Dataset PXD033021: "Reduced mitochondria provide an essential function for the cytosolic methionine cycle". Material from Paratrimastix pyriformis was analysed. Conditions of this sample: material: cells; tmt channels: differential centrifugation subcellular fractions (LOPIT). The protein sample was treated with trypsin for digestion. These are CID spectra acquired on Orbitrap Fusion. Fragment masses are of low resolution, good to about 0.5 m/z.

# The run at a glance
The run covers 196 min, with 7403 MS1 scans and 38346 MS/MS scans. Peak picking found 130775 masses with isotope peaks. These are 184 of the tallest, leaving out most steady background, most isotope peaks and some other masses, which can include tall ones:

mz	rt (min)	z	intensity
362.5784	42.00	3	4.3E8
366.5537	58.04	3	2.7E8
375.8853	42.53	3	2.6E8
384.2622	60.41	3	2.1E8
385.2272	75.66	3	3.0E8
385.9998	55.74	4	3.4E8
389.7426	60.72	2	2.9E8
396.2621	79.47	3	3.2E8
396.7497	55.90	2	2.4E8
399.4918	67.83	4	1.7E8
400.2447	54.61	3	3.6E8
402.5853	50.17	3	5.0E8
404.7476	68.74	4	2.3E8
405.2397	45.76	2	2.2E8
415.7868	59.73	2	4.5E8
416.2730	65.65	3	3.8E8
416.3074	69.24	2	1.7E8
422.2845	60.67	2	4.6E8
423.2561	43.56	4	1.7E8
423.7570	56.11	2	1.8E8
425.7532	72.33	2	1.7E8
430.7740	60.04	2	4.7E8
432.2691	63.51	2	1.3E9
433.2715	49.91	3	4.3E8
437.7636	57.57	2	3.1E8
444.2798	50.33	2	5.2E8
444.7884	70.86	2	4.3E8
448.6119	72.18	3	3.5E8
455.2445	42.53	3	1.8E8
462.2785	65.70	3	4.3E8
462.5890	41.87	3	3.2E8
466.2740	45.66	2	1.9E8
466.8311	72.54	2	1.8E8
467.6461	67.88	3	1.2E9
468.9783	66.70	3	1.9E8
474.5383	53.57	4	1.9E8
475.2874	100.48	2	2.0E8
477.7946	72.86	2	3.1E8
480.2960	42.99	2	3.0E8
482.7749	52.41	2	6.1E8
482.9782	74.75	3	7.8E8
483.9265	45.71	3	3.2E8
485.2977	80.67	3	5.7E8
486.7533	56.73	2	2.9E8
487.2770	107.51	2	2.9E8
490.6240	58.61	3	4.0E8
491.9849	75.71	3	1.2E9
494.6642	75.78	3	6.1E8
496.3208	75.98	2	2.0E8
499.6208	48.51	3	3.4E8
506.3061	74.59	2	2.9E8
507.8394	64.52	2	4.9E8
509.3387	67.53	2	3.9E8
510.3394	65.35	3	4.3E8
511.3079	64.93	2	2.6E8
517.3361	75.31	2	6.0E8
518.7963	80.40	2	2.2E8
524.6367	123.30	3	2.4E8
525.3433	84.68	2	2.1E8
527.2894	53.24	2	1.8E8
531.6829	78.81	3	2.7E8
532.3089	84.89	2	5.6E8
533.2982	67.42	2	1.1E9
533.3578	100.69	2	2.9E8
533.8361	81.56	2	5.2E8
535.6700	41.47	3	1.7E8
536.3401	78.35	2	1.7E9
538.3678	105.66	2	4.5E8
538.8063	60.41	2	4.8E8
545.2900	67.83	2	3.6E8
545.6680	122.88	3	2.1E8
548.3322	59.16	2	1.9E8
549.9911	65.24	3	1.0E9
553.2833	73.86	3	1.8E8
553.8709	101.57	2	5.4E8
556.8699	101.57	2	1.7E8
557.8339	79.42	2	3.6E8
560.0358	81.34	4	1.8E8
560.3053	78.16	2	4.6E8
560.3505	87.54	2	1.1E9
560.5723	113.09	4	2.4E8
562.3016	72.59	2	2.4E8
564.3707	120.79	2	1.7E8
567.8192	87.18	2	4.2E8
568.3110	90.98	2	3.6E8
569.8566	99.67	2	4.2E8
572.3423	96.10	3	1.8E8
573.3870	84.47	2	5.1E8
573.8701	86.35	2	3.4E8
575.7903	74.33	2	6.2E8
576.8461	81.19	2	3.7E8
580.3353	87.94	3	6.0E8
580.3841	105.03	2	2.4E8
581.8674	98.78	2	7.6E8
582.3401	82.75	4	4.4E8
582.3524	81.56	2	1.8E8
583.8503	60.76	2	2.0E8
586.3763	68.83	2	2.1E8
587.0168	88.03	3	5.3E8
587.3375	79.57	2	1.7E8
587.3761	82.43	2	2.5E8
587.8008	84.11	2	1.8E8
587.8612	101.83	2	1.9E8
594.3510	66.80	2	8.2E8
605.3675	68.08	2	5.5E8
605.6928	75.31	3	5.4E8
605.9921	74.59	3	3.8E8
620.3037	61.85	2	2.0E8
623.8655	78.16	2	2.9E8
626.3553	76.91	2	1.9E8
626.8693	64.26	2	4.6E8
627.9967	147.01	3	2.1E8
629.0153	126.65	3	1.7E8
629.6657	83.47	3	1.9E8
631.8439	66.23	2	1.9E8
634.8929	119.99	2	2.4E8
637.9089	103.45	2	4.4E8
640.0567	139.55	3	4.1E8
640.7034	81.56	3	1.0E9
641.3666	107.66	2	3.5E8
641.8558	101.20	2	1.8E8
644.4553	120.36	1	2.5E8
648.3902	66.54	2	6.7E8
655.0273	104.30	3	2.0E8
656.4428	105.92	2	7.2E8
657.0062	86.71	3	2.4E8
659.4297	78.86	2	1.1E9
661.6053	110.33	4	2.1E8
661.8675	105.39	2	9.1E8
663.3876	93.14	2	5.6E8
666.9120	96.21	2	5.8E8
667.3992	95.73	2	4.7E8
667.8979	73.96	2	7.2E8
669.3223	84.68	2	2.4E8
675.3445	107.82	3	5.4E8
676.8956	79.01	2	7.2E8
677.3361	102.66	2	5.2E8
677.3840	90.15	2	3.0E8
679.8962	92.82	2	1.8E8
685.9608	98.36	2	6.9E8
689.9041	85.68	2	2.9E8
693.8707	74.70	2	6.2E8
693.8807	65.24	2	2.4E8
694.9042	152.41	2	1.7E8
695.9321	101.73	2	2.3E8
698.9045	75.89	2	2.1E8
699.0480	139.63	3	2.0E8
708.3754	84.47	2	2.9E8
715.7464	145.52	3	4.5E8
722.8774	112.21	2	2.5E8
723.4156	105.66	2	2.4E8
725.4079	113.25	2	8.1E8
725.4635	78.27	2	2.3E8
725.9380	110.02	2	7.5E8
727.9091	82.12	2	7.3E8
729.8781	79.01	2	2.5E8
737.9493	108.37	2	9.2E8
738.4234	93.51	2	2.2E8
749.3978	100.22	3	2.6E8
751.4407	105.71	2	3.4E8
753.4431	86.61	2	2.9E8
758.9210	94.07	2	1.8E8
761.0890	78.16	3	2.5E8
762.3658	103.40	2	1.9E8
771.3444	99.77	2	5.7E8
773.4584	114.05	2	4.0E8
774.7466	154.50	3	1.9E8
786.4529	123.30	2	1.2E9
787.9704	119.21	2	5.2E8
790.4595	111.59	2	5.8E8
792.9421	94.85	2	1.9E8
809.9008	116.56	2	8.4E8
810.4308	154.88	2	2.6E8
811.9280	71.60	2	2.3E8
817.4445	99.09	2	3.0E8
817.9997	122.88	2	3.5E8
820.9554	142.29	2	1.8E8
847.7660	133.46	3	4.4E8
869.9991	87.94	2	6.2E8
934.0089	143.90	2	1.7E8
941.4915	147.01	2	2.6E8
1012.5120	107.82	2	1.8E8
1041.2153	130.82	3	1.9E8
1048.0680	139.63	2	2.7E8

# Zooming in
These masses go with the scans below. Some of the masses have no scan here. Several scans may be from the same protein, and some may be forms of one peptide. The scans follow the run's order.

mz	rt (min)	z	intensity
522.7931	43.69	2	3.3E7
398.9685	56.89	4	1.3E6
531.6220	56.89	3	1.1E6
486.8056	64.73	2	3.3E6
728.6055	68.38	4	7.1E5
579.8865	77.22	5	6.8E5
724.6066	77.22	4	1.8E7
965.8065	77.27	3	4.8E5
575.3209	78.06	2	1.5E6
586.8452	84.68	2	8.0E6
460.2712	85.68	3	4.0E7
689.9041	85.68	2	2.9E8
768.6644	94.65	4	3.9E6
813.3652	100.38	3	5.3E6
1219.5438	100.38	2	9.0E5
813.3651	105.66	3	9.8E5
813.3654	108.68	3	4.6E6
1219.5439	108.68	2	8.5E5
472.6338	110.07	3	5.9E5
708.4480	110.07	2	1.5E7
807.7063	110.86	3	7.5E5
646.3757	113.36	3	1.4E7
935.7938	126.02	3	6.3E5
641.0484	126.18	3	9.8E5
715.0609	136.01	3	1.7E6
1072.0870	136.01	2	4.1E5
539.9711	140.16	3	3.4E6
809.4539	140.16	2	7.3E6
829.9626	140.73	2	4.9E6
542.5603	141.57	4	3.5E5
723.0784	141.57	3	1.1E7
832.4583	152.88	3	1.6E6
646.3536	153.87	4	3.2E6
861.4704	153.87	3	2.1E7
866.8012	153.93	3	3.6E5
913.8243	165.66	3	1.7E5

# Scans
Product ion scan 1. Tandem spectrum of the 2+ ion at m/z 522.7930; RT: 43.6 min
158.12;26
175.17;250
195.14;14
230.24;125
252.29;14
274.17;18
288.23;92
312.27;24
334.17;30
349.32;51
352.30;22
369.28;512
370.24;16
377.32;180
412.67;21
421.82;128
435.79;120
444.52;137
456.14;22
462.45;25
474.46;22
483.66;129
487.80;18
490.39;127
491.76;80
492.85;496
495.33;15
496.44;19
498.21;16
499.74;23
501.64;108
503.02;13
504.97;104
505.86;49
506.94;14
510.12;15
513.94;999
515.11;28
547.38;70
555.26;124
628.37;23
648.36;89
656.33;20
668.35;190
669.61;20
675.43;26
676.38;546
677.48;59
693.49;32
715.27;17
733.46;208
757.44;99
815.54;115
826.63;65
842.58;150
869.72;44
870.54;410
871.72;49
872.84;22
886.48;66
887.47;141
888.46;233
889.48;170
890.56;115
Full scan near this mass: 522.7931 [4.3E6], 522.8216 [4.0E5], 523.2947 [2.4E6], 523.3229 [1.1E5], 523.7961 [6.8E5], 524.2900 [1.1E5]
Matched peaks: y1 +R at 175.17 | y2 +H at 312.27 | y3 +G at 369.28 | y5 +GE at 555.26 | y6 +I at 668.35 | b1 +(tmt)-F at 377.32 | b2 +I at 490.39 | b3 +G at 547.38 | b4 +E at 676.38 | b5 +G at 733.46 | b6 +H at 870.54 | b6++ at 435.79 | y1-NH3 at 158.12 | y3-NH3 at 352.30 | a1 at 349.32 | a2 at 462.45 | precursor-H2O++ at 513.94 | y3 13C at 370.24 | b4 13C at 677.48 | b6 13C at 871.72
First choice: (tmt)-FIGEGHR
Confidence in the match: almost certain
Runners-up: nothing close
Protein: ornithine carbamoyltransferase (PAPYR_676, M4QW99)

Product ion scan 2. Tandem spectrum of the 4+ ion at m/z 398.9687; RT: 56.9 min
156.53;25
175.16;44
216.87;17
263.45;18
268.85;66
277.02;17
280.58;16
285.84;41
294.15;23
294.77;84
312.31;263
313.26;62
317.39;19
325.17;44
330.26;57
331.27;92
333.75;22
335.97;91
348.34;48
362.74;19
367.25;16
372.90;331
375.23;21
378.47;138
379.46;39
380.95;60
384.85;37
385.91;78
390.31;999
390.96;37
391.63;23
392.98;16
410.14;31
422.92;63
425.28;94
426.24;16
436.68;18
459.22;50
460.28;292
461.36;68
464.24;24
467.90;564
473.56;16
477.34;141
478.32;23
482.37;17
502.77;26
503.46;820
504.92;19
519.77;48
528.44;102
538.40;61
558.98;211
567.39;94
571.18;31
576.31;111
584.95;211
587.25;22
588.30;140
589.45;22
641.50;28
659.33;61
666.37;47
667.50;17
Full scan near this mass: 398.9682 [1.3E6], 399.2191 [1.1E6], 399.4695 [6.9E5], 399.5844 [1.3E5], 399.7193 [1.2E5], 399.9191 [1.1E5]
Matched peaks: y1 +R at 175.16 | y3 +LH at 425.28 | y4 +I at 538.40 | y5 +Q at 666.37 | y5++ at 333.75 | y7++ +MH at 467.90 | y8++ +A at 503.46 | y8+++ at 335.97 | y9++ +Q at 567.39 | b1 +(tmt)-T at 331.27 | b2 +E at 460.28 | b3 +Q at 588.30 | b3++ at 294.77 | b4 +A at 659.33 | b6++ +MH at 464.24 | b7++ +Q at 528.44 | b8++ +I at 584.95 | y2-H2O at 294.15 | y2 or y7+++ at 312.31 | y3 13C at 426.24 | b2 13C at 461.36 | b3 13C at 589.45 | y5 13C at 667.50
First choice: (tmt)-TEQAMHQILHR
Confidence in the match: almost certain
Runners-up: nothing close
Protein: UPF0652 protein (PAPYR_5856, A0ABQ8UL75)

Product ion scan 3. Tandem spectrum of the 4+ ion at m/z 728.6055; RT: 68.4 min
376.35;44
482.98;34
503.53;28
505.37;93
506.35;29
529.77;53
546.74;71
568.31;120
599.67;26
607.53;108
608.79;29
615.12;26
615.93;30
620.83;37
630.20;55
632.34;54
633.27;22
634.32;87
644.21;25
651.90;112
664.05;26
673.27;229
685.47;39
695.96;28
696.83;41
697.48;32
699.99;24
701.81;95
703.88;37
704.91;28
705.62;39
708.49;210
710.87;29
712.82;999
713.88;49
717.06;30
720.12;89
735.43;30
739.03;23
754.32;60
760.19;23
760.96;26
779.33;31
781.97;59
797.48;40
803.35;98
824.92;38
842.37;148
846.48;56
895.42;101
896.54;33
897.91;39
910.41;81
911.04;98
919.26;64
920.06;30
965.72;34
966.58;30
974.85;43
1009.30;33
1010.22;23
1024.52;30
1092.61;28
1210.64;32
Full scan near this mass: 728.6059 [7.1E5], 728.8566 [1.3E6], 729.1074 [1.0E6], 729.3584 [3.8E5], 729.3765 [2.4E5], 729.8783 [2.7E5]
Matched peaks: y1 +K(tmt) at 376.35 | y2 +E at 505.37 | y3 +E at 634.32 | y4 +T at 735.43 | y5 +C(cam) at 895.42 | y6 +E at 1024.52 | y7 +W at 1210.64 | y10++ +HK(tmt)D at 910.41 | y10+++ at 607.53 | b3 +(tmt)-C(cam)LE at 632.34 | b4 +M(ox) at 779.33 | b7 +NAQ at 1092.61 | b10+++ +HK(tmt)D at 568.31 | b12+++ +WE at 673.27 | b15+++ +C(cam)TE at 803.35 | y9++ or b10-H2O++ at 842.37 | y2 13C at 506.35 | b3 13C at 633.27 | y5 13C at 896.54
First choice: (tmt)-C(cam)LEM(ox)NAQHK(tmt)DWEC(cam)TEEK(tmt)
Confidence in the match: almost certain
Runners-up: nothing close
Protein: ornithine carbamoyltransferase (PAPYR_676, M4QW99)

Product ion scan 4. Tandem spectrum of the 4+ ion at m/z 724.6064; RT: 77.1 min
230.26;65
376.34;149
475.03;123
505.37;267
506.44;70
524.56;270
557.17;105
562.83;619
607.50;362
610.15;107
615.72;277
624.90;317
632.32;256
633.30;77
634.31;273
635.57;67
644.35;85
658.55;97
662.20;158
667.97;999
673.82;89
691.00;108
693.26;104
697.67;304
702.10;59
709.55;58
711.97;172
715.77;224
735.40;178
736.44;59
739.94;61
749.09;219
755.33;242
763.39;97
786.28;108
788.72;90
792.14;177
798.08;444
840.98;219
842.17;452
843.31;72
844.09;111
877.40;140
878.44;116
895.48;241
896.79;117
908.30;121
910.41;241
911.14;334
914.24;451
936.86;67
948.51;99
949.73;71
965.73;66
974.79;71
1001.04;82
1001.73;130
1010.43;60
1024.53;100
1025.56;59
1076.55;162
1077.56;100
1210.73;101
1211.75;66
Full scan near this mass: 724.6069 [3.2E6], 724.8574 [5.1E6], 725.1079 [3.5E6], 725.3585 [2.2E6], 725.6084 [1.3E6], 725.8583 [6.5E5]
Compared with scan 3, this peptide measures about 16.00 Da lighter. The peaks in common include scan 3's b3, y1, y2, y3, y4, y5, y6 and y10++. Moved by the same mass, divided by the ion's charge: scan 3's b4 to 763.39, b7 to 1076.55, b10+++ to 562.83, b12+++ to 667.97.
Matched peaks: y1 +K(tmt) at 376.34 | y2 +E at 505.37 | y3 +E at 634.31 | y4 +T at 735.40 | y5 +C(cam) at 895.48 | y6 +E at 1024.53 | y9++ +K(tmt)DW at 842.17 | y10++ +H at 910.41 | y11++ +Q at 974.79 | y12+++ +A at 673.82 | y13+++ +N at 711.97 | b3 +(tmt)-C(cam)LE at 632.32 | b4 +M at 763.39 | b5 +N at 877.40 | b6 +A at 948.51 | b7 +Q at 1076.55 | b8++ +H at 607.50 | b9++ +K(tmt) at 786.28 | b9+++ at 524.56 | b10+++ +D at 562.83 | b11+++ +W at 624.90 | b12+++ +E at 667.97 | b16+++ at 840.98 | y11-H2O++ at 965.73 | b15+++ or y15+++ at 798.08 | b12++ or y12-H2O++ at 1001.04 | y2 13C at 506.44 | b3 13C at 633.30 | y4 13C at 736.44 | y6 13C at 1025.56 | b7 13C at 1077.56
First choice: (tmt)-C(cam)LEMNAQHK(tmt)DWEC(cam)TEEK(tmt)
Confidence in the match: almost certain
Runners-up: nothing close
Protein: ornithine carbamoyltransferase (PAPYR_676, M4QW99)

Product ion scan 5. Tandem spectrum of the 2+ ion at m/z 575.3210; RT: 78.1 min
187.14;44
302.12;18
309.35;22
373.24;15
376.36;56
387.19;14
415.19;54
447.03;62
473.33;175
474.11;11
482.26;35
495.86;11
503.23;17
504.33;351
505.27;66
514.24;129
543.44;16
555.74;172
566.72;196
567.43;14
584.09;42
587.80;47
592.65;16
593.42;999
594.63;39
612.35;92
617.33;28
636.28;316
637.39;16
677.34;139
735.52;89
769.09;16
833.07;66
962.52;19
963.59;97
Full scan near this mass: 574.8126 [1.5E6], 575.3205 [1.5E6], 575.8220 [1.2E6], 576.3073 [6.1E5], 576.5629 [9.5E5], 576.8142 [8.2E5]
Matched peaks: y1 +K(tmt) at 376.36 | y2 +P at 473.33 | y3 +Y at 636.28 | y4 +V at 735.52 | y6 +DI at 963.59 | y6++ at 482.26 | b2 +DA at 187.14 | b3 +D at 302.12 | b4 +I at 415.19 | b5 +V at 514.24 | b6 +Y at 677.34 | y3 13C at 637.39
First choice: DADIVYPK(tmt)
Confidence in the match: almost certain
Runners-up: nothing close
Protein: ornithine carbamoyltransferase (PAPYR_676, M4QW99)

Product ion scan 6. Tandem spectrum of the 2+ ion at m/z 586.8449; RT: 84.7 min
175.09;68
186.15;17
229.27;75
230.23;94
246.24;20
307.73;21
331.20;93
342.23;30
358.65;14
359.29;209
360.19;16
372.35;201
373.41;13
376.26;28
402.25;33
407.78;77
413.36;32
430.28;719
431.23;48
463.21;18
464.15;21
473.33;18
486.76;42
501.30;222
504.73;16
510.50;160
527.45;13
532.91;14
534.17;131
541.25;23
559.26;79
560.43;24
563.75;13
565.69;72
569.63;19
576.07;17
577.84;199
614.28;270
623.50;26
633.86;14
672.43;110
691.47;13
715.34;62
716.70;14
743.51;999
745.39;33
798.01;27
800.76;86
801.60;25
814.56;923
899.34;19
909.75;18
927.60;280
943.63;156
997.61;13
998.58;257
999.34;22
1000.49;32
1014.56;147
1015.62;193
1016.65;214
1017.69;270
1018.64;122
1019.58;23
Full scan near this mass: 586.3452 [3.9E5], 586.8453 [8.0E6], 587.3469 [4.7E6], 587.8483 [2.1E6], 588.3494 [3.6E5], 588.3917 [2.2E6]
Matched peaks: y1 +R at 175.09 | y2 +A at 246.24 | y5 +EAL at 559.26 | y6 +I at 672.43 | y7 +A at 743.51 | y7++ at 372.35 | y8 +A at 814.56 | y8++ at 407.78 | b3 +(tmt)-EAA at 501.30 | b4 +I at 614.28 | b7 +EAL at 927.60 | b8 +A at 998.58 | y2-NH3 at 229.27 | y3-NH3 at 342.23 | y5-H2O at 541.25 | a1 at 331.20 | a2 at 402.25 | a3 at 473.33 | y3 or b1 at 359.29 | y4 or b2 at 430.28 | precursor-H2O++ at 577.84 | y5 13C at 560.43
First choice: (tmt)-EAAIEALAR
Confidence in the match: almost certain
Runners-up: nothing close
Protein: UPF0652 protein (PAPYR_5856, A0ABQ8UL75)

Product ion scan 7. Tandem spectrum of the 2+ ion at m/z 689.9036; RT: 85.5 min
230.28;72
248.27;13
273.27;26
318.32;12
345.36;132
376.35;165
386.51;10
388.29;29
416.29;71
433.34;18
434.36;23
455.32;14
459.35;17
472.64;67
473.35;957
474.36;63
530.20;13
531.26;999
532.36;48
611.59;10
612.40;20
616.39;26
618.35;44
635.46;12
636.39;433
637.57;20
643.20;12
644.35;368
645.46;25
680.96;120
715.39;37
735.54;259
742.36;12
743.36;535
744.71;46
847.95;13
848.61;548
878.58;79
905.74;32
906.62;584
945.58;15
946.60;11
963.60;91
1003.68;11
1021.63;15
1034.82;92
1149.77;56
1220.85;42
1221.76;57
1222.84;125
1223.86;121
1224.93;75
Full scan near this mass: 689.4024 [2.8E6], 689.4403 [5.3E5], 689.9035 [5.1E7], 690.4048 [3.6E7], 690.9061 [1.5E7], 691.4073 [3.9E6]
Against scan 5, the neutral mass is about 229.17 Da heavier. The peaks in common include that scan's y1, y2, y3, y4 and y6. Shifted by that mass: that scan's b2 to 416.29, b3 to 531.26, b4 to 644.35, b5 to 743.36, b6 to 906.62.
Matched peaks: y1 +K(tmt) at 376.35 | y2 +P at 473.35 | y3 +Y at 636.39 | y4 +V at 735.54 | y5 +I at 848.61 | y6 +D at 963.60 | y7 +A at 1034.82 | b1 +(tmt)-D at 345.36 | b2 +A at 416.29 | b3 +D at 531.26 | b4 +I at 644.35 | b5 +V at 743.36 | b6 +Y at 906.62 | y3-H2O at 618.35 | y6-H2O at 945.58 | a2 at 388.29 | a4 at 616.39 | a5 at 715.39 | a6 at 878.58 | precursor-H2O++ at 680.96 | y2 13C at 474.36 | b3 13C at 532.36 | y3 13C at 637.57 | b4 13C at 645.46
First choice: (tmt)-DADIVYPK(tmt)
Confidence in the match: almost certain
Runners-up: nothing close
Protein: ornithine carbamoyltransferase (PAPYR_676, M4QW99)

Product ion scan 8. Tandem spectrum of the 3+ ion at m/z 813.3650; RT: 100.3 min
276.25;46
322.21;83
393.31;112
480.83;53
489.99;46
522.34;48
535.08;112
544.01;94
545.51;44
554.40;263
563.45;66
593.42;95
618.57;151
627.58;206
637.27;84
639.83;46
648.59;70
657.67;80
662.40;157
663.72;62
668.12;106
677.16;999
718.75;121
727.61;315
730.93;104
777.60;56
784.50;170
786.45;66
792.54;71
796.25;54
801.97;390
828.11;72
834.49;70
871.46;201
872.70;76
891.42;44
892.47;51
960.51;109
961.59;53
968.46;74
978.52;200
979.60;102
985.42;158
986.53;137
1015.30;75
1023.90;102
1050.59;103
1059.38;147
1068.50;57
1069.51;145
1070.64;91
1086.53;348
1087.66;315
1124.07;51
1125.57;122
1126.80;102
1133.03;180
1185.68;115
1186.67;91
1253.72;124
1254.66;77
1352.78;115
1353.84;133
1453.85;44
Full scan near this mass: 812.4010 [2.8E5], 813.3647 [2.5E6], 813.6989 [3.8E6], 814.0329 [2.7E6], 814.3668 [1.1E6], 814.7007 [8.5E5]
Matched peaks: y2 +FR at 322.21 | y3 +A at 393.31 | y4 +E at 522.34 | y5 +D at 637.27 | y7 +SM(ox) at 871.46 | y8 +N at 985.42 | y9 +T at 1086.53 | y9++ at 544.01 | y10 +V at 1185.68 | y10++ at 593.42 | y11++ +Q at 657.67 | y12++ +F at 730.93 | b4 at 662.40 | b5 +N(deam) at 777.60 | b6 +G at 834.49 | b7 +G at 891.42 | b8 +S at 978.52 | b9 +F at 1125.57 | b10 +Q at 1253.72 | b10++ at 627.58 | b11 +V at 1352.78 | b11++ at 677.16 | b12 +T at 1453.85 | b12++ at 727.61 | b14++ +NS at 828.11 | b17++ +M(ox)DE at 1023.90 | b18++ +A at 1059.38 | y8-NH3 at 968.46 | y9-H2O at 1068.50 | y9-NH3 at 1069.51 | y11-H2O++ at 648.59 | b8-H2O at 960.51 | b10-H2O++ at 618.57 | b11-H2O++ at 668.12 | b15-H2O++ at 892.47 | y6 or b13++ at 784.50 | b8-H2O 13C at 961.59 | b8 13C at 979.60 | y9-NH3 13C at 1070.64 | y10 13C at 1186.67 | b10 13C at 1254.66
First choice: (tmt)-MATEN(deam)GGSFQVTNSM(ox)DEAFR
Confidence in the match: highly likely
Runners-up: nothing close
Protein: ornithine carbamoyltransferase (PAPYR_676, M4QW99)

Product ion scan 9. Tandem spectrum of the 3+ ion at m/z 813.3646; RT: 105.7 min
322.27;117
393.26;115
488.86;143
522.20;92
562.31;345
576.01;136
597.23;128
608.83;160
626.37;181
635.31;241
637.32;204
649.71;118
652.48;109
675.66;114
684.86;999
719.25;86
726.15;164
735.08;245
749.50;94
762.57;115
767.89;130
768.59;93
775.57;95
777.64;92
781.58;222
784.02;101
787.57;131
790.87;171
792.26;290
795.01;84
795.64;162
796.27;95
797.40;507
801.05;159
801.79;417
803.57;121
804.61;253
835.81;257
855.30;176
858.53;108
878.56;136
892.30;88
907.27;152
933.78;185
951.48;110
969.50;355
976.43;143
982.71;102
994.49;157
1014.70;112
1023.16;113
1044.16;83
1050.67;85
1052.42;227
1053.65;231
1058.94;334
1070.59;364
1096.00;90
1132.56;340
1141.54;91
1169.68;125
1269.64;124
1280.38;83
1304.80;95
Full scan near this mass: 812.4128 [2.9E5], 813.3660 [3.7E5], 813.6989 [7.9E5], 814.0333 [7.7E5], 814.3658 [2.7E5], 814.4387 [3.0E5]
The same precursor as scan 8, but 5 min later. A modification may sit on another residue here, which would move the fragments between the two sites. The peaks in common include scan 8's b18++, y2, y3, y4 and y5.
Matched peaks: y2 +FR at 322.27 | y3 +A at 393.26 | y4 +E at 522.20 | y5 +D at 637.32 | y7 +SM at 855.30 | y8 +N at 969.50 | y9 +T at 1070.59 | y10 +V at 1169.68 | y11++ +Q at 649.71 | y14++ +GSF at 795.01 | b7 at 907.27 | b8 +S at 994.49 | b9 +F at 1141.54 | b10 +Q at 1269.64 | b10++ at 635.31 | b11++ +V at 684.86 | b18++ at 1058.94 | b19++ +F at 1132.56 | y8-H2O at 951.48 | y9-H2O at 1052.42 | b8-H2O at 976.43 | b17-H2O++ at 1014.70
First choice: (tmt)-M(ox)ATEN(deam)GGSFQVTNSMDEAFR
Confidence in the match: highly likely
Runners-up: nothing close
Protein: ornithine carbamoyltransferase (PAPYR_676, M4QW99)

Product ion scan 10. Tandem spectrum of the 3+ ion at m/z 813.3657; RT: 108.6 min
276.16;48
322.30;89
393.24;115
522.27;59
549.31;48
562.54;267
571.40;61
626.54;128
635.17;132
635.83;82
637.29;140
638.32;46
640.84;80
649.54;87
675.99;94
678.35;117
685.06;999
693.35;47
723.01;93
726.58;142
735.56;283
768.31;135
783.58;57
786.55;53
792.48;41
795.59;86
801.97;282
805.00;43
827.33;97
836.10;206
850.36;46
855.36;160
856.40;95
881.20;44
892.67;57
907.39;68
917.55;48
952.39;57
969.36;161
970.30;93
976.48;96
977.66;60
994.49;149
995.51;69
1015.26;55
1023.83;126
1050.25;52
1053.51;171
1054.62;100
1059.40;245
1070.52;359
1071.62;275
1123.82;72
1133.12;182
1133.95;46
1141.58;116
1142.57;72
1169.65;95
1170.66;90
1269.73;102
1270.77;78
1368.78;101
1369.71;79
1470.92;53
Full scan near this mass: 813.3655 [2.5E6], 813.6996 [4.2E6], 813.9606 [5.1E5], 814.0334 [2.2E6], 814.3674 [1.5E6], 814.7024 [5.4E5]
Same precursor as scan 8, but 8 min later. A modification may sit on another residue here, which would move the fragments between the two sites. Shared peaks include that scan's b17++, b18++, y2, y3, y4 and y5.
Matched peaks: y2 +FR at 322.30 | y3 +A at 393.24 | y4 +E at 522.27 | y5 +D at 637.29 | y6 +M at 768.31 | y7 +S at 855.36 | y8 +N at 969.36 | y9 +T at 1070.52 | y10 +V at 1169.65 | y11++ +Q at 649.54 | y12++ +F at 723.01 | b3 +(tmt)-M(ox)AT at 549.31 | b4 +E at 678.35 | b6 +N(deam)G at 850.36 | b7 +G at 907.39 | b8 +S at 994.49 | b9 +F at 1141.58 | b10++ +Q at 635.17 | b11 +V at 1368.78 | b11++ at 685.06 | b12++ +T at 735.56 | b13++ +N at 792.48 | b14++ +S at 836.10 | b17++ +MDE at 1023.83 | b18++ +A at 1059.40 | y8-NH3 at 952.39 | y9-NH3 at 1053.51 | b8-H2O at 976.48 | b10-H2O++ at 626.54 | b11-H2O++ at 675.99 | b12-H2O++ at 726.58 | b13-H2O++ at 783.58 | y5 13C at 638.32 | y7 13C at 856.40 | y8 13C at 970.30 | b8-H2O 13C at 977.66 | b8 13C at 995.51 | y9-NH3 13C at 1054.62 | y9 13C at 1071.62 | b9 13C at 1142.57 | b11 13C at 1369.71
First choice: (tmt)-M(ox)ATEN(deam)GGSFQVTNSMDEAFR
Confidence in the match: highly likely
Runners-up: nothing close
Protein: ornithine carbamoyltransferase (PAPYR_676, M4QW99)

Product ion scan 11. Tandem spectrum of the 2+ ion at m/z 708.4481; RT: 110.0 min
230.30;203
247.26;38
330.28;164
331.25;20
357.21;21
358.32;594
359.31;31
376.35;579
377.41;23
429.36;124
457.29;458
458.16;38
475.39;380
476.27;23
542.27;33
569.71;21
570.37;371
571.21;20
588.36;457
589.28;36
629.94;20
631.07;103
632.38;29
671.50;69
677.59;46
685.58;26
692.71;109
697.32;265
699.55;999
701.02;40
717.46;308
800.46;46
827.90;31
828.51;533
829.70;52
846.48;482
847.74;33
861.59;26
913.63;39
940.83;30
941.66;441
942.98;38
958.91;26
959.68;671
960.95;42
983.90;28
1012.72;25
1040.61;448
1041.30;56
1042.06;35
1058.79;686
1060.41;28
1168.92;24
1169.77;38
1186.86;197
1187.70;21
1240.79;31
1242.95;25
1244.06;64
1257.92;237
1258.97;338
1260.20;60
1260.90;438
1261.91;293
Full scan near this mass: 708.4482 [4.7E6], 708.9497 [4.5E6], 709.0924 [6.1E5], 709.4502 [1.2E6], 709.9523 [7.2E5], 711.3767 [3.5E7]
Matched peaks: y1 +K(tmt) at 376.35 | y2 +V at 475.39 | y3 +L at 588.36 | y4 +E at 717.46 | y5 +E at 846.48 | y6 +L at 959.68 | y7 +V at 1058.79 | b1 +(tmt)-Q at 358.32 | b2 +V at 457.29 | b3 +L at 570.37 | b5 +EE at 828.51 | b6 +L at 941.66 | b7 +V at 1040.61 | a1 at 330.28 | a2 at 429.36 | a4 at 671.50 | a6 at 913.63 | a7 at 1012.72 | y1 13C at 377.41 | b2 13C at 458.16 | y2 13C at 476.27 | b3 13C at 571.21 | y3 13C at 589.28 | b5 13C at 829.70
First choice: (tmt)-QVLEELVK(tmt)
Confidence in the match: almost certain
Runners-up: nothing close
Protein: ornithine carbamoyltransferase (PAPYR_676, M4QW99)

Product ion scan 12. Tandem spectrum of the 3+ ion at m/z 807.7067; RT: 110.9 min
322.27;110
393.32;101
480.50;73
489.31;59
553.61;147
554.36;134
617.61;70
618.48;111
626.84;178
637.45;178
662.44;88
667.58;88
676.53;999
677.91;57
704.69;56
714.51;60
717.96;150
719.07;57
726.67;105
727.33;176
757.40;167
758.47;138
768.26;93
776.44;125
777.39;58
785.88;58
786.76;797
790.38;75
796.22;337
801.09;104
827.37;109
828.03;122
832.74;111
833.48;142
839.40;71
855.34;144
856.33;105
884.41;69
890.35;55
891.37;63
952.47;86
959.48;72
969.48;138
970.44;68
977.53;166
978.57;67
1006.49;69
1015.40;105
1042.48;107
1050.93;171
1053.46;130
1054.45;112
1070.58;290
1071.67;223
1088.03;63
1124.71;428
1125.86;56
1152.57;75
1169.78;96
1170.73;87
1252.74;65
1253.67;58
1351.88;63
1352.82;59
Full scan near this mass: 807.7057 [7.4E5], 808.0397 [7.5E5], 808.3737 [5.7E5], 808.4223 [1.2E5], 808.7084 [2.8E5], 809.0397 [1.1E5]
Compared with scan 9, the neutral mass is about 16.97 Da lighter. The peaks in common include scan 9's y2, y3, y5, y7, y8 and y9. Shifted by that mass, divided by the ion's charge: that scan's b7 to 890.35, b8 to 977.53, b10 to 1252.74, b10++ to 626.84, b11++ to 676.53.
Matched peaks: y2 +FR at 322.27 | y3 +A at 393.32 | y5 +DE at 637.45 | y6 +M at 768.26 | y7 +S at 855.34 | y8 +N at 969.48 | y9 +T at 1070.58 | b4 at 662.44 | b5 +N at 776.44 | b6 +G at 833.48 | b7 +G at 890.35 | b8 +S at 977.53 | b8++ at 489.31 | b10 +FQ at 1252.74 | b10++ at 626.84 | b11++ +V at 676.53 | b12++ +T at 727.33 | b14++ +NS at 827.37 | b17++ +MDE at 1015.40 | b18++ +A at 1050.93 | y8-NH3 at 952.47 | y9-NH3 at 1053.46 | y10-NH3 at 1152.57 | y13-H2O++ at 757.40 | y14-H2O++ at 785.88 | b8-H2O at 959.48 | b11-H2O++ at 667.58 | b12-H2O++ at 717.96 | b5 13C at 777.39 | y8 13C at 970.44 | b8 13C at 978.57 | y9 13C at 1071.67 | b10 13C at 1253.67
First choice: (tmt)-MATENGGSFQVTNSMDEAFR
Confidence in the match: almost certain
Runners-up: nothing close
Protein: ornithine carbamoyltransferase (PAPYR_676, M4QW99)

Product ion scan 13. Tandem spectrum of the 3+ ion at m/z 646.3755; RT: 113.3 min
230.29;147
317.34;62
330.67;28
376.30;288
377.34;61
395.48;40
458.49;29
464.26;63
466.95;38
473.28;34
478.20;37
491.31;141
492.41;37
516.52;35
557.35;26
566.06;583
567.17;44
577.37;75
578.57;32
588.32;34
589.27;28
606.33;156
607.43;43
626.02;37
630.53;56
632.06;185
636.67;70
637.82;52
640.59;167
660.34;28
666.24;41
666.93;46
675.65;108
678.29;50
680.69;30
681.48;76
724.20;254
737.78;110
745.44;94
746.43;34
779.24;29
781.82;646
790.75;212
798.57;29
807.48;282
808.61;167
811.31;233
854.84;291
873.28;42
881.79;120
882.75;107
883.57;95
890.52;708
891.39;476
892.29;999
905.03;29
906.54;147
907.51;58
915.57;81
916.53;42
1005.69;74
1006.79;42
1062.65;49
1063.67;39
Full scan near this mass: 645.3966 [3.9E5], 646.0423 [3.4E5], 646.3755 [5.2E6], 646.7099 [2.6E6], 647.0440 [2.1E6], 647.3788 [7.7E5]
Matched peaks: y1 +K(tmt) at 376.30 | y2 +D at 491.31 | y3 +D at 606.33 | y6++ +GIR at 466.95 | y7++ +V at 516.52 | y8++ +V at 566.06 | y9++ +E at 630.53 | y11++ +LT at 737.78 | y12++ +F at 811.31 | b1 +(tmt)-S at 317.34 | b2 +F at 464.26 | b3 +L at 577.37 | b5 +TE at 807.48 | b6 +V at 906.54 | b7 +V at 1005.69 | b8 +G at 1062.65 | b11++ +IRD at 724.20 | b12++ +D at 781.82 | y2-H2O at 473.28 | y4-NH3 at 745.44 | y6-NH3 at 915.57 | precursor-H2O+++ at 640.59 | y1 13C at 377.34 | y2 13C at 492.41 | b3 13C at 578.57 | y3 13C at 607.43 | y4-NH3 13C at 746.43 | b5 13C at 808.61 | b6 13C at 907.51 | y6-NH3 13C at 916.53 | b7 13C at 1006.79 | b8 13C at 1063.67
First choice: (tmt)-SFLTEVVGIRDDK(tmt)
Confidence in the match: almost certain
Runners-up: nothing close
Protein: ornithine carbamoyltransferase (PAPYR_676, M4QW99)

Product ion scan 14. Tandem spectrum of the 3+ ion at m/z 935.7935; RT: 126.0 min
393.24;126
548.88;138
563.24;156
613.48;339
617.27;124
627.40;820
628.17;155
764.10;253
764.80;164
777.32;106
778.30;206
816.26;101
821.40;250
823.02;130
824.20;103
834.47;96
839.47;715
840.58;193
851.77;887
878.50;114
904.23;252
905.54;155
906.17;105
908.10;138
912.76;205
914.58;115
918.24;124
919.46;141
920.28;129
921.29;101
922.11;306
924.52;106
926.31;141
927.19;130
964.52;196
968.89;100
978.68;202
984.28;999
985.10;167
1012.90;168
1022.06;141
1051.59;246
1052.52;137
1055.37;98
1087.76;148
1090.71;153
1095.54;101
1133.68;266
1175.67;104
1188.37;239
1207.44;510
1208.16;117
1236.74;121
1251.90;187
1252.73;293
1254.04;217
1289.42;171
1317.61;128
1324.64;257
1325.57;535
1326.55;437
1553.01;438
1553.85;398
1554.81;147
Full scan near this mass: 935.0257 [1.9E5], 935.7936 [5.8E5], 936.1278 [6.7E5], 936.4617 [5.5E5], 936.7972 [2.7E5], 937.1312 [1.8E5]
Matched peaks: y6 at 617.27 | y8 +SF at 851.77 | y9 +I at 964.52 | y10 +S at 1051.59 | y15 at 1553.01 | y15++ at 777.32 | y17++ +EE at 906.17 | y18++ +R at 984.28 | y21++ +SPD at 1133.68 | y22++ +F at 1207.44 | b1 +(tmt)-Y at 393.24 | b3 +FS at 627.40 | b5 +PD at 839.47 | b11++ at 778.30 | y8-NH3 at 834.47 | b12++ or b5-H2O at 821.40 | b5 13C at 840.58 | y10 13C at 1052.52 | y15 13C at 1553.85
First choice: (tmt)-YFSPDREEPGFSLSISFGQEGAR
Confidence in the match: almost certain
Runners-up: nothing close
Protein: UPF0652 protein (PAPYR_5856, A0ABQ8UL75)

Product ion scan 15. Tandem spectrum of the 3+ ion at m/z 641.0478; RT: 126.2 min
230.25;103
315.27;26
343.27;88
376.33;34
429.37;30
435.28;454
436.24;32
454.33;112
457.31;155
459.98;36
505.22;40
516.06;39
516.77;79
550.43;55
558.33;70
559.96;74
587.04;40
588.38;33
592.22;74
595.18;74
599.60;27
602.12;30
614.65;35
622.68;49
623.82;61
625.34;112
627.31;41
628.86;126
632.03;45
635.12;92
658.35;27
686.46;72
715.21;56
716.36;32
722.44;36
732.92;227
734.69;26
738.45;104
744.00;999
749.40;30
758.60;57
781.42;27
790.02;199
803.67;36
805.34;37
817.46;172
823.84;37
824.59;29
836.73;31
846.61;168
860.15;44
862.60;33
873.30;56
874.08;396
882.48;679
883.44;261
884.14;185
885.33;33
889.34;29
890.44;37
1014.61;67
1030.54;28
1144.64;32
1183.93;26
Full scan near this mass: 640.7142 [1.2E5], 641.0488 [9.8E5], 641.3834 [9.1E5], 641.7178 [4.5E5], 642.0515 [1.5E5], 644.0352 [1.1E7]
Matched peaks: y3 +FLR at 435.28 | y4 +D at 550.43 | y5++ +K(tmt) at 454.33 | y10++ at 732.92 | y11++ +N at 790.02 | b1 +(tmt)-L at 343.27 | b2 +N at 457.31 | b4 +PA at 625.34 | b5 +L at 738.45 | b7 +FE at 1014.61 | b8++ +K(tmt) at 686.46 | b9++ +D at 744.00 | b10++ +F at 817.46 | b11++ +L at 874.08 | a1 at 315.27 | a2 at 429.37 | precursor-H2O+++ at 635.12 | y3 13C at 436.24
First choice: (tmt)-LNPALFEK(tmt)DFLR
Confidence in the match: almost certain
Runners-up: nothing close
Protein: ornithine carbamoyltransferase (PAPYR_676, M4QW99)

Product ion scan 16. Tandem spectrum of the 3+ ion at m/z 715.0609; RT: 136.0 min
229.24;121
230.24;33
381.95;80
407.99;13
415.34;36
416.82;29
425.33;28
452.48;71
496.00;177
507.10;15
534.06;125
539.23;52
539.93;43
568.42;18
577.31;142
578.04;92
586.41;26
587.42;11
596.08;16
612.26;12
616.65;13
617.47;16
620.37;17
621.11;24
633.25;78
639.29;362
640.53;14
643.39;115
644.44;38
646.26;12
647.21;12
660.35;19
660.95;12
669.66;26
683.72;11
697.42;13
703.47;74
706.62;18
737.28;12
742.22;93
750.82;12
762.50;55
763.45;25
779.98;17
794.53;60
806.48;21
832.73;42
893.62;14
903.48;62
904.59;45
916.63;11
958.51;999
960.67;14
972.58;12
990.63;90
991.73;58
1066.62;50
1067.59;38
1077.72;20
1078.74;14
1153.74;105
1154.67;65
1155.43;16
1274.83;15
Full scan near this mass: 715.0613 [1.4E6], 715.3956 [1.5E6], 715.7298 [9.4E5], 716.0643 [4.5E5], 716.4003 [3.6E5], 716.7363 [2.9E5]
Matched peaks: y2 +PL at 229.24 | y3 +K(tmt) at 586.41 | y4 +G at 643.39 | y5 +Y at 806.48 | y7 +PS at 990.63 | y7++ at 496.00 | y8 +S at 1077.72 | y8++ at 539.23 | y9++ +Y at 621.11 | b5 at 832.73 | b6 +A at 903.48 | b7 +Y at 1066.62 | b7++ at 534.06 | b8 +S at 1153.74 | b8++ at 577.31 | b10++ +PS at 669.66 | b13++ +YGK(tmt) at 958.51 | b13+++ at 639.29 | b11-H2O++ at 742.22 | y3 13C at 587.42 | y4 13C at 644.44 | b6 13C at 904.59 | y7 13C at 991.73 | b7 13C at 1067.59 | y8 13C at 1078.74 | b8 13C at 1154.67
First choice: (tmt)-IAMTWAYSPSYGK(tmt)PL
Confidence in the match: almost certain
Runners-up: nothing close
Protein: ornithine carbamoyltransferase (PAPYR_676, M4QW99)

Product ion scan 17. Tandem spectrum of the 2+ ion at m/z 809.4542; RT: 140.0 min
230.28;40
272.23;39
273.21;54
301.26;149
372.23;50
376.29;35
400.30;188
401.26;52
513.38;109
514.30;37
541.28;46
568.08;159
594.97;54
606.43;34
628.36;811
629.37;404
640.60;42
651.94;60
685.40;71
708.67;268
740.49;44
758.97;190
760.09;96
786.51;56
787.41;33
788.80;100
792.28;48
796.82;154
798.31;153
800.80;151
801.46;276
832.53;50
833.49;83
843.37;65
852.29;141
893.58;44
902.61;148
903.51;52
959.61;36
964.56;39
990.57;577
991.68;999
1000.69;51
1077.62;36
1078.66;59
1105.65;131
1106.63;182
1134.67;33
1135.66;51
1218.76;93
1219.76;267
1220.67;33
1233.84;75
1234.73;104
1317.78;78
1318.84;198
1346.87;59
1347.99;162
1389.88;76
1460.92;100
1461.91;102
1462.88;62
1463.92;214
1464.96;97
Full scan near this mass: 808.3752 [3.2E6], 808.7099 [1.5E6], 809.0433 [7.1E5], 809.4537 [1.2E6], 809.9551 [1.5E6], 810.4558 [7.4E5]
Matched peaks: y2 +PR at 272.23 | y5 +GVL at 541.28 | y7 +MN at 786.51 | y9 +GF at 990.57 | y10 +D at 1105.65 | y11 +L at 1218.76 | y12 +V at 1317.78 | b1 +(tmt)-A at 301.26 | b2 +V at 400.30 | b3 +L at 513.38 | b4 +D at 628.36 | b5 +G at 685.40 | b6 +F at 832.53 | b8 +MN at 1077.62 | b9 +G at 1134.67 | b11 +VL at 1346.87 | a1 at 273.21 | a2 at 372.23 | a9 at 1106.63 | precursor-H2O++ at 800.80 | b2 13C at 401.26 | b3 13C at 514.30 | b4 13C at 629.37 | y7 13C at 787.41
First choice: (tmt)-AVLDGFMNGVLPR
Confidence in the match: almost certain
Runners-up: nothing close
Protein: ornithine carbamoyltransferase (PAPYR_676, M4QW99)

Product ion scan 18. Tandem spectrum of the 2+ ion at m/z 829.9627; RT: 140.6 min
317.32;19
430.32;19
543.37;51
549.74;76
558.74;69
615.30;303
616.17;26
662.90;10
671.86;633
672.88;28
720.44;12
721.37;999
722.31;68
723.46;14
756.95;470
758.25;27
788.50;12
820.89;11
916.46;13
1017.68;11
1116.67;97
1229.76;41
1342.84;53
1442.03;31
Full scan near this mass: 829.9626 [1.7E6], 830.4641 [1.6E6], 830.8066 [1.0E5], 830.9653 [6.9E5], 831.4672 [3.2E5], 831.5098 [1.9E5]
Matched peaks: y4 at 430.32 | b5 at 788.50 | b6 +Q at 916.46 | b7 +T at 1017.68 | b8 +V at 1116.67 | b9 +L at 1229.76 | b11 +LV at 1442.03
First choice: (tmt)-SQDDIQTVLLVAQ
Confidence in the match: highly likely
Runners-up: (tmt)-QSDDIQTVLLVAQ (less likely)
Two adjacent residues could be the other way round.
Protein: ornithine carbamoyltransferase (PAPYR_676, M4QW99)

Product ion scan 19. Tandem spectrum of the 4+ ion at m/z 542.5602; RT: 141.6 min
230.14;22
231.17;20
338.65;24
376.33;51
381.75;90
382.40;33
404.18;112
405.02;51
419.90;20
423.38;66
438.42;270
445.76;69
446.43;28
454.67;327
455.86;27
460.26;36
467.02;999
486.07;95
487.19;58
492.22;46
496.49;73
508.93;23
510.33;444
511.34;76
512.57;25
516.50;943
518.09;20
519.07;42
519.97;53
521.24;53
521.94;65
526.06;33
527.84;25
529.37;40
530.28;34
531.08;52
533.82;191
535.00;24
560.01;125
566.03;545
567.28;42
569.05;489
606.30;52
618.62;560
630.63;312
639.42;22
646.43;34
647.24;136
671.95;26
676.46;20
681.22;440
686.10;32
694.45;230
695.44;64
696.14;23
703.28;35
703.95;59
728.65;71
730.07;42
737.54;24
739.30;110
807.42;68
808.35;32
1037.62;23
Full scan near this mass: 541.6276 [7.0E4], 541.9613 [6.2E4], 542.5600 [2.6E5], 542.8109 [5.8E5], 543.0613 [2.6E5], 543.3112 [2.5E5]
Relative to scan 13, the neutral mass is about 230.11 Da heavier. Shared peaks include that scan's y1, y3, y6++, y7++, y8++, y9++ and y11++. Moved by the same mass: scan 13's b2 to 694.45 (b4 here), b3 to 807.42 (b5 here), b5 to 1037.62 (b7 here).
Matched peaks: y1 +K(tmt) at 376.33 | y3 +DD at 606.30 | y4++ +R at 381.75 | y5++ +I at 438.42 | y6++ +G at 467.02 | y7++ +V at 516.50 | y8++ +V at 566.03 | y9++ +E at 630.63 | y10++ +T at 681.22 | y11++ +L at 737.54 | b2 +(tmt)-MV at 460.26 | b4 +SF at 694.45 | b5 +L at 807.42 | b5++ at 404.18 | b7 +TE at 1037.62 | b8++ +V at 569.05 | b9++ +V at 618.62 | b10++ +G at 647.24 | y11-H2O+++ at 486.07 | b3-H2O at 529.37 | b4-H2O at 676.46 | b7-H2O++ at 510.33 | b8-H2O++ at 560.01 | y10+++ or b6++ at 454.67 | b4 13C at 695.44 | b5 13C at 808.35
First choice: (tmt)-MVSFLTEVVGIRDDK(tmt)
Confidence in the match: almost certain
Runners-up: nothing close
Protein: ornithine carbamoyltransferase (PAPYR_676, M4QW99)

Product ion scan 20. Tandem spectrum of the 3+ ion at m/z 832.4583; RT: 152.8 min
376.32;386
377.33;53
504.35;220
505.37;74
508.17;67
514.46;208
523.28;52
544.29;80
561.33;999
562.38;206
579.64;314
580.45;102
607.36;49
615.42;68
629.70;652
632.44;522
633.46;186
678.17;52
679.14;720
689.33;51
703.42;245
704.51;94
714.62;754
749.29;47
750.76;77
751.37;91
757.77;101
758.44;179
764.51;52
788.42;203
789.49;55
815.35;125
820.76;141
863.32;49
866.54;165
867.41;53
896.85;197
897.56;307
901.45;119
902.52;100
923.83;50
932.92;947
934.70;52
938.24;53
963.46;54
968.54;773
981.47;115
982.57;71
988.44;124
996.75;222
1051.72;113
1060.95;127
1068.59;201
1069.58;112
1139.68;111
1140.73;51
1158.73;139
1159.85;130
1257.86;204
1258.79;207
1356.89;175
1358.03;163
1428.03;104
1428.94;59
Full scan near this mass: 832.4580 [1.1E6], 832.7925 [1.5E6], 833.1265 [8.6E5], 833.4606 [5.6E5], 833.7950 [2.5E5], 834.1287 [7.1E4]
Matched peaks: y1 +K(tmt) at 376.32 | y2 +Q at 504.35 | y3 +G at 561.33 | y4 +A at 632.44 | y5 +A at 703.42 | y6 +Y at 866.54 | y7 +D at 981.47 | y8 +S at 1068.59 | y9 +A at 1139.68 | b4 at 689.33 | b5 +V at 788.42 | b6 +L at 901.45 | b7 +S at 988.44 | b8++ +G at 523.28 | b9 +L at 1158.73 | b10 +V at 1257.86 | b10++ at 629.70 | b11 +V at 1356.89 | b11++ at 679.14 | b12++ +A at 714.62 | b13++ +S at 757.77 | b14++ +D at 815.35 | b15++ +Y at 896.85 | b16++ +A at 932.92 | b18++ +AG at 996.75 | y3-NH3 at 544.29 | y4-NH3 at 615.42 | y7-H2O at 963.46 | b19-H2O++ at 1051.72 | b19++ or y19-NH3++ at 1060.95 | y1 13C at 377.33 | y2 13C at 505.37 | y3 13C at 562.38 | y4 13C at 633.46 | y5 13C at 704.51 | b5 13C at 789.49 | y6 13C at 867.41 | y7 13C at 982.57 | y8 13C at 1069.58 | b11 13C at 1358.03
First choice: (tmt)-EVC(cam)AVLSGLVVASDYAAGQK(tmt)
Confidence in the match: almost certain
Runners-up: nothing close
Protein: UPF0652 protein (PAPYR_5856, A0ABQ8UL75)

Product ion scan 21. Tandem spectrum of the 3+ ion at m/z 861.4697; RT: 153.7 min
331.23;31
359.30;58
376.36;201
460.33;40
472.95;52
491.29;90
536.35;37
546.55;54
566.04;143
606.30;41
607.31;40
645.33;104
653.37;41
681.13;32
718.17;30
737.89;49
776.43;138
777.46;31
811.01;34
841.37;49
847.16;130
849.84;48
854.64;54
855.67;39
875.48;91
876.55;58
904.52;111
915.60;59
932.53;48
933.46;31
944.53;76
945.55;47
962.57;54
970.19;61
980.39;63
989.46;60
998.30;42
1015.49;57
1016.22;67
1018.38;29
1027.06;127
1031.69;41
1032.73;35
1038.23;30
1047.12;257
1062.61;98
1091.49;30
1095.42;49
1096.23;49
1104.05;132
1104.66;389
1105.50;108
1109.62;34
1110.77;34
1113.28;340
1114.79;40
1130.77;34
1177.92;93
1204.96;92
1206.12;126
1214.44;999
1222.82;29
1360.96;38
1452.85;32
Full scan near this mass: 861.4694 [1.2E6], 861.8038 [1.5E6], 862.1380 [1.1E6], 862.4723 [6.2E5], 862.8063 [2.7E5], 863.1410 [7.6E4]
Relative to scan 19, this peptide measures about 415.18 Da heavier. The peaks in common include scan 19's y1, y3, y8++ and y10++. Moved by the same mass: that scan's b4 to 1109.62 (b8 here), b7 to 1452.85 (b11 here).
Matched peaks: y1 +K(tmt) at 376.36 | y2 +D at 491.29 | y3 +D at 606.30 | y6 +GIR at 932.53 | y7 +V at 1031.69 | y8 +V at 1130.77 | y8++ at 566.04 | y10++ +TE at 681.13 | y12++ +FL at 811.01 | b2 +(tmt)-ET at 460.33 | b4 +AN at 645.33 | b5 +M at 776.43 | b7 +VS at 962.57 | b8 +F at 1109.62 | b11 +LTE at 1452.85 | y6-NH3 at 915.60 | b7-H2O at 944.53 | b8-H2O at 1091.49 | b10-H2O++ at 653.37 | a1 at 331.23 | y5 or b6 at 875.48 | b5 13C at 777.46 | y6 13C at 933.46
First choice: (tmt)-ETANMVSFLTEVVGIRDDK(tmt)
Confidence in the match: almost certain
Runners-up: nothing close
Protein: ornithine carbamoyltransferase (PAPYR_676, M4QW99)

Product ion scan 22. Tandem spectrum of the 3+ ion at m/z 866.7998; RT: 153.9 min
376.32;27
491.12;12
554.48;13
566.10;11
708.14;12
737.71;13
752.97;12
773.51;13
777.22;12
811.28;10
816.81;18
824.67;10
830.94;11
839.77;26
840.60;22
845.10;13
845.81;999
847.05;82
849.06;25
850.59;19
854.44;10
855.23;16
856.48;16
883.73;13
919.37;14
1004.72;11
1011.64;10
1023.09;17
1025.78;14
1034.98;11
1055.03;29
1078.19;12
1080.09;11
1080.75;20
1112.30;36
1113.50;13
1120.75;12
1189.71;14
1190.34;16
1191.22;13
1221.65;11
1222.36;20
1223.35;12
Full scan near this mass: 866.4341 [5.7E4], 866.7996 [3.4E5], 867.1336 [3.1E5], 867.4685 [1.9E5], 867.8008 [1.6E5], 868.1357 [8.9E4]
Matched peaks: y1 +K(tmt) at 376.32 | b17++ at 1055.03 | y13-H2O++ at 845.81
First choice: (tmt)-ETANM(ox)VSFLTEVVGIRDDK(tmt)
Confidence in the match: highly likely
Runners-up: nothing close
Protein: ornithine carbamoyltransferase (PAPYR_676, M4QW99)

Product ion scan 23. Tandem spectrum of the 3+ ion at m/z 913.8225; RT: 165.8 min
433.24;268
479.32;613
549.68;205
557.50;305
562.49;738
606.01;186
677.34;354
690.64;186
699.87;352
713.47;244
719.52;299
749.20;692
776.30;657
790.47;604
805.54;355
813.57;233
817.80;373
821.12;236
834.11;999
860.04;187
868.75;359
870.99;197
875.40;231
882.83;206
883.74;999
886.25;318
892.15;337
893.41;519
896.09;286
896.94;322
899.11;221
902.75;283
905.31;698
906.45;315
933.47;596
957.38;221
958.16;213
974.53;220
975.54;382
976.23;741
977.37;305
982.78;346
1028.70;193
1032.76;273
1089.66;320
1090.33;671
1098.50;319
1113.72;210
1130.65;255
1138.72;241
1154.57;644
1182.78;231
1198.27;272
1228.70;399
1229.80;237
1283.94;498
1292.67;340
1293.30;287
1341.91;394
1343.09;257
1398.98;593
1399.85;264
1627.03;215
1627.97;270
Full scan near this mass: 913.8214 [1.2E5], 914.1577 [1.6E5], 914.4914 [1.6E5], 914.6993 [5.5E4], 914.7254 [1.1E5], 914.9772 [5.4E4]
Matched peaks: y2 +GK(tmt) at 433.24 | y3 +E at 562.49 | y4 +D at 677.34 | y5 +L at 790.47 | y6 +D at 905.31 | y8 +HA at 1113.72 | y8++ at 557.50 | y15++ at 892.15 | y19++ at 1138.72 | b6 at 957.38 | b7 +A at 1028.70 | b13 at 1627.03 | b14++ +H at 882.83 | b16++ +AD at 975.54 | b18++ +LD at 1089.66 | b19++ +E at 1154.57 | y11++ or b11++ at 699.87 | y9 or b9 at 1228.70 | b10 or y10 at 1341.91 | b11 or y11 at 1398.98 | y6 13C at 906.45 | b13 13C at 1627.97
First choice: (tmt)-FSFQFAASLLGLDHADLDEGK(tmt)
Confidence in the match: almost certain
Runners-up: nothing close
Protein: ornithine carbamoyltransferase (PAPYR_676, M4QW99)

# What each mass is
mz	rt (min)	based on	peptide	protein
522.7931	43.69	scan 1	(tmt)-FIGEGHR	ornithine carbamoyltransferase (M4QW99)
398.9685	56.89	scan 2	(tmt)-TEQAMHQILHR	UPF0652 protein (A0ABQ8UL75)
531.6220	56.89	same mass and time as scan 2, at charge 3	(tmt)-TEQAMHQILHR	UPF0652 protein (A0ABQ8UL75)
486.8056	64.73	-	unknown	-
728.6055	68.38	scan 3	(tmt)-C(cam)LEM(ox)NAQHK(tmt)DWEC(cam)TEEK(tmt)	ornithine carbamoyltransferase (M4QW99)
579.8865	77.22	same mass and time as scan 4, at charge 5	(tmt)-C(cam)LEMNAQHK(tmt)DWEC(cam)TEEK(tmt)	ornithine carbamoyltransferase (M4QW99)
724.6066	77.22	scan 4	(tmt)-C(cam)LEMNAQHK(tmt)DWEC(cam)TEEK(tmt)	ornithine carbamoyltransferase (M4QW99)
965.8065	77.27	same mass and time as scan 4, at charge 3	(tmt)-C(cam)LEMNAQHK(tmt)DWEC(cam)TEEK(tmt)	ornithine carbamoyltransferase (M4QW99)
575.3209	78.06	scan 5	DADIVYPK(tmt)	ornithine carbamoyltransferase (M4QW99)
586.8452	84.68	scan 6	(tmt)-EAAIEALAR	UPF0652 protein (A0ABQ8UL75)
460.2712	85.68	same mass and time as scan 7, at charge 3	(tmt)-DADIVYPK(tmt)	ornithine carbamoyltransferase (M4QW99)
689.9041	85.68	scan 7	(tmt)-DADIVYPK(tmt)	ornithine carbamoyltransferase (M4QW99)
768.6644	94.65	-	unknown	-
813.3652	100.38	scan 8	(tmt)-MATEN(deam)GGSFQVTNSM(ox)DEAFR	ornithine carbamoyltransferase (M4QW99)
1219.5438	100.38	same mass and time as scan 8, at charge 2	(tmt)-MATEN(deam)GGSFQVTNSM(ox)DEAFR	ornithine carbamoyltransferase (M4QW99)
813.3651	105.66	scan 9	(tmt)-M(ox)ATEN(deam)GGSFQVTNSMDEAFR	ornithine carbamoyltransferase (M4QW99)
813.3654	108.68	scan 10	(tmt)-M(ox)ATEN(deam)GGSFQVTNSMDEAFR	ornithine carbamoyltransferase (M4QW99)
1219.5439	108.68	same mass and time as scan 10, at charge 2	(tmt)-M(ox)ATEN(deam)GGSFQVTNSMDEAFR	ornithine carbamoyltransferase (M4QW99)
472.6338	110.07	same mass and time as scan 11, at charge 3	(tmt)-QVLEELVK(tmt)	ornithine carbamoyltransferase (M4QW99)
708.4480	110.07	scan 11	(tmt)-QVLEELVK(tmt)	ornithine carbamoyltransferase (M4QW99)
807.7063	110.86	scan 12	(tmt)-MATENGGSFQVTNSMDEAFR	ornithine carbamoyltransferase (M4QW99)
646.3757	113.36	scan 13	(tmt)-SFLTEVVGIRDDK(tmt)	ornithine carbamoyltransferase (M4QW99)
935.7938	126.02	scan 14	(tmt)-YFSPDREEPGFSLSISFGQEGAR	UPF0652 protein (A0ABQ8UL75)
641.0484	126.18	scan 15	(tmt)-LNPALFEK(tmt)DFLR	ornithine carbamoyltransferase (M4QW99)
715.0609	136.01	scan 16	(tmt)-IAMTWAYSPSYGK(tmt)PL	ornithine carbamoyltransferase (M4QW99)
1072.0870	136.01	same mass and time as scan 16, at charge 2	(tmt)-IAMTWAYSPSYGK(tmt)PL	ornithine carbamoyltransferase (M4QW99)
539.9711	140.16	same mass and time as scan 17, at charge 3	(tmt)-AVLDGFMNGVLPR	ornithine carbamoyltransferase (M4QW99)
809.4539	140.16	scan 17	(tmt)-AVLDGFMNGVLPR	ornithine carbamoyltransferase (M4QW99)
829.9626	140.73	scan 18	(tmt)-SQDDIQTVLLVAQ	ornithine carbamoyltransferase (M4QW99)
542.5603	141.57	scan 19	(tmt)-MVSFLTEVVGIRDDK(tmt)	ornithine carbamoyltransferase (M4QW99)
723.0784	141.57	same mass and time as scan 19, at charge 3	(tmt)-MVSFLTEVVGIRDDK(tmt)	ornithine carbamoyltransferase (M4QW99)
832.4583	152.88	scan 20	(tmt)-EVC(cam)AVLSGLVVASDYAAGQK(tmt)	UPF0652 protein (A0ABQ8UL75)
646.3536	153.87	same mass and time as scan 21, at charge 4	(tmt)-ETANMVSFLTEVVGIRDDK(tmt)	ornithine carbamoyltransferase (M4QW99)
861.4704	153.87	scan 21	(tmt)-ETANMVSFLTEVVGIRDDK(tmt)	ornithine carbamoyltransferase (M4QW99)
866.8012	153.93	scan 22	(tmt)-ETANM(ox)VSFLTEVVGIRDDK(tmt)	ornithine carbamoyltransferase (M4QW99)
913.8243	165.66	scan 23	(tmt)-FSFQFAASLLGLDHADLDEGK(tmt)	ornithine carbamoyltransferase (M4QW99)

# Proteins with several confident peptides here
- Scans 1, 3, 4, 5, 7, 8, 9, 10, 11, 12, 13, 15, 16, 17, 18, 19, 21, 22 and 23: 13 peptides of ornithine carbamoyltransferase (PAPYR_676, M4QW99). These scans cover residues 30-41, 46-65, 91-111, 122-147, 155-167, 206-220, 258-285 and 314-330 of its 412 residues.
- Scans 2, 6, 14 and 20: 4 peptides of UPF0652 protein (PAPYR_5856, A0ABQ8UL75). These scans cover residues 211-230, 339-347, 390-412 and 474-484 of its 618 residues.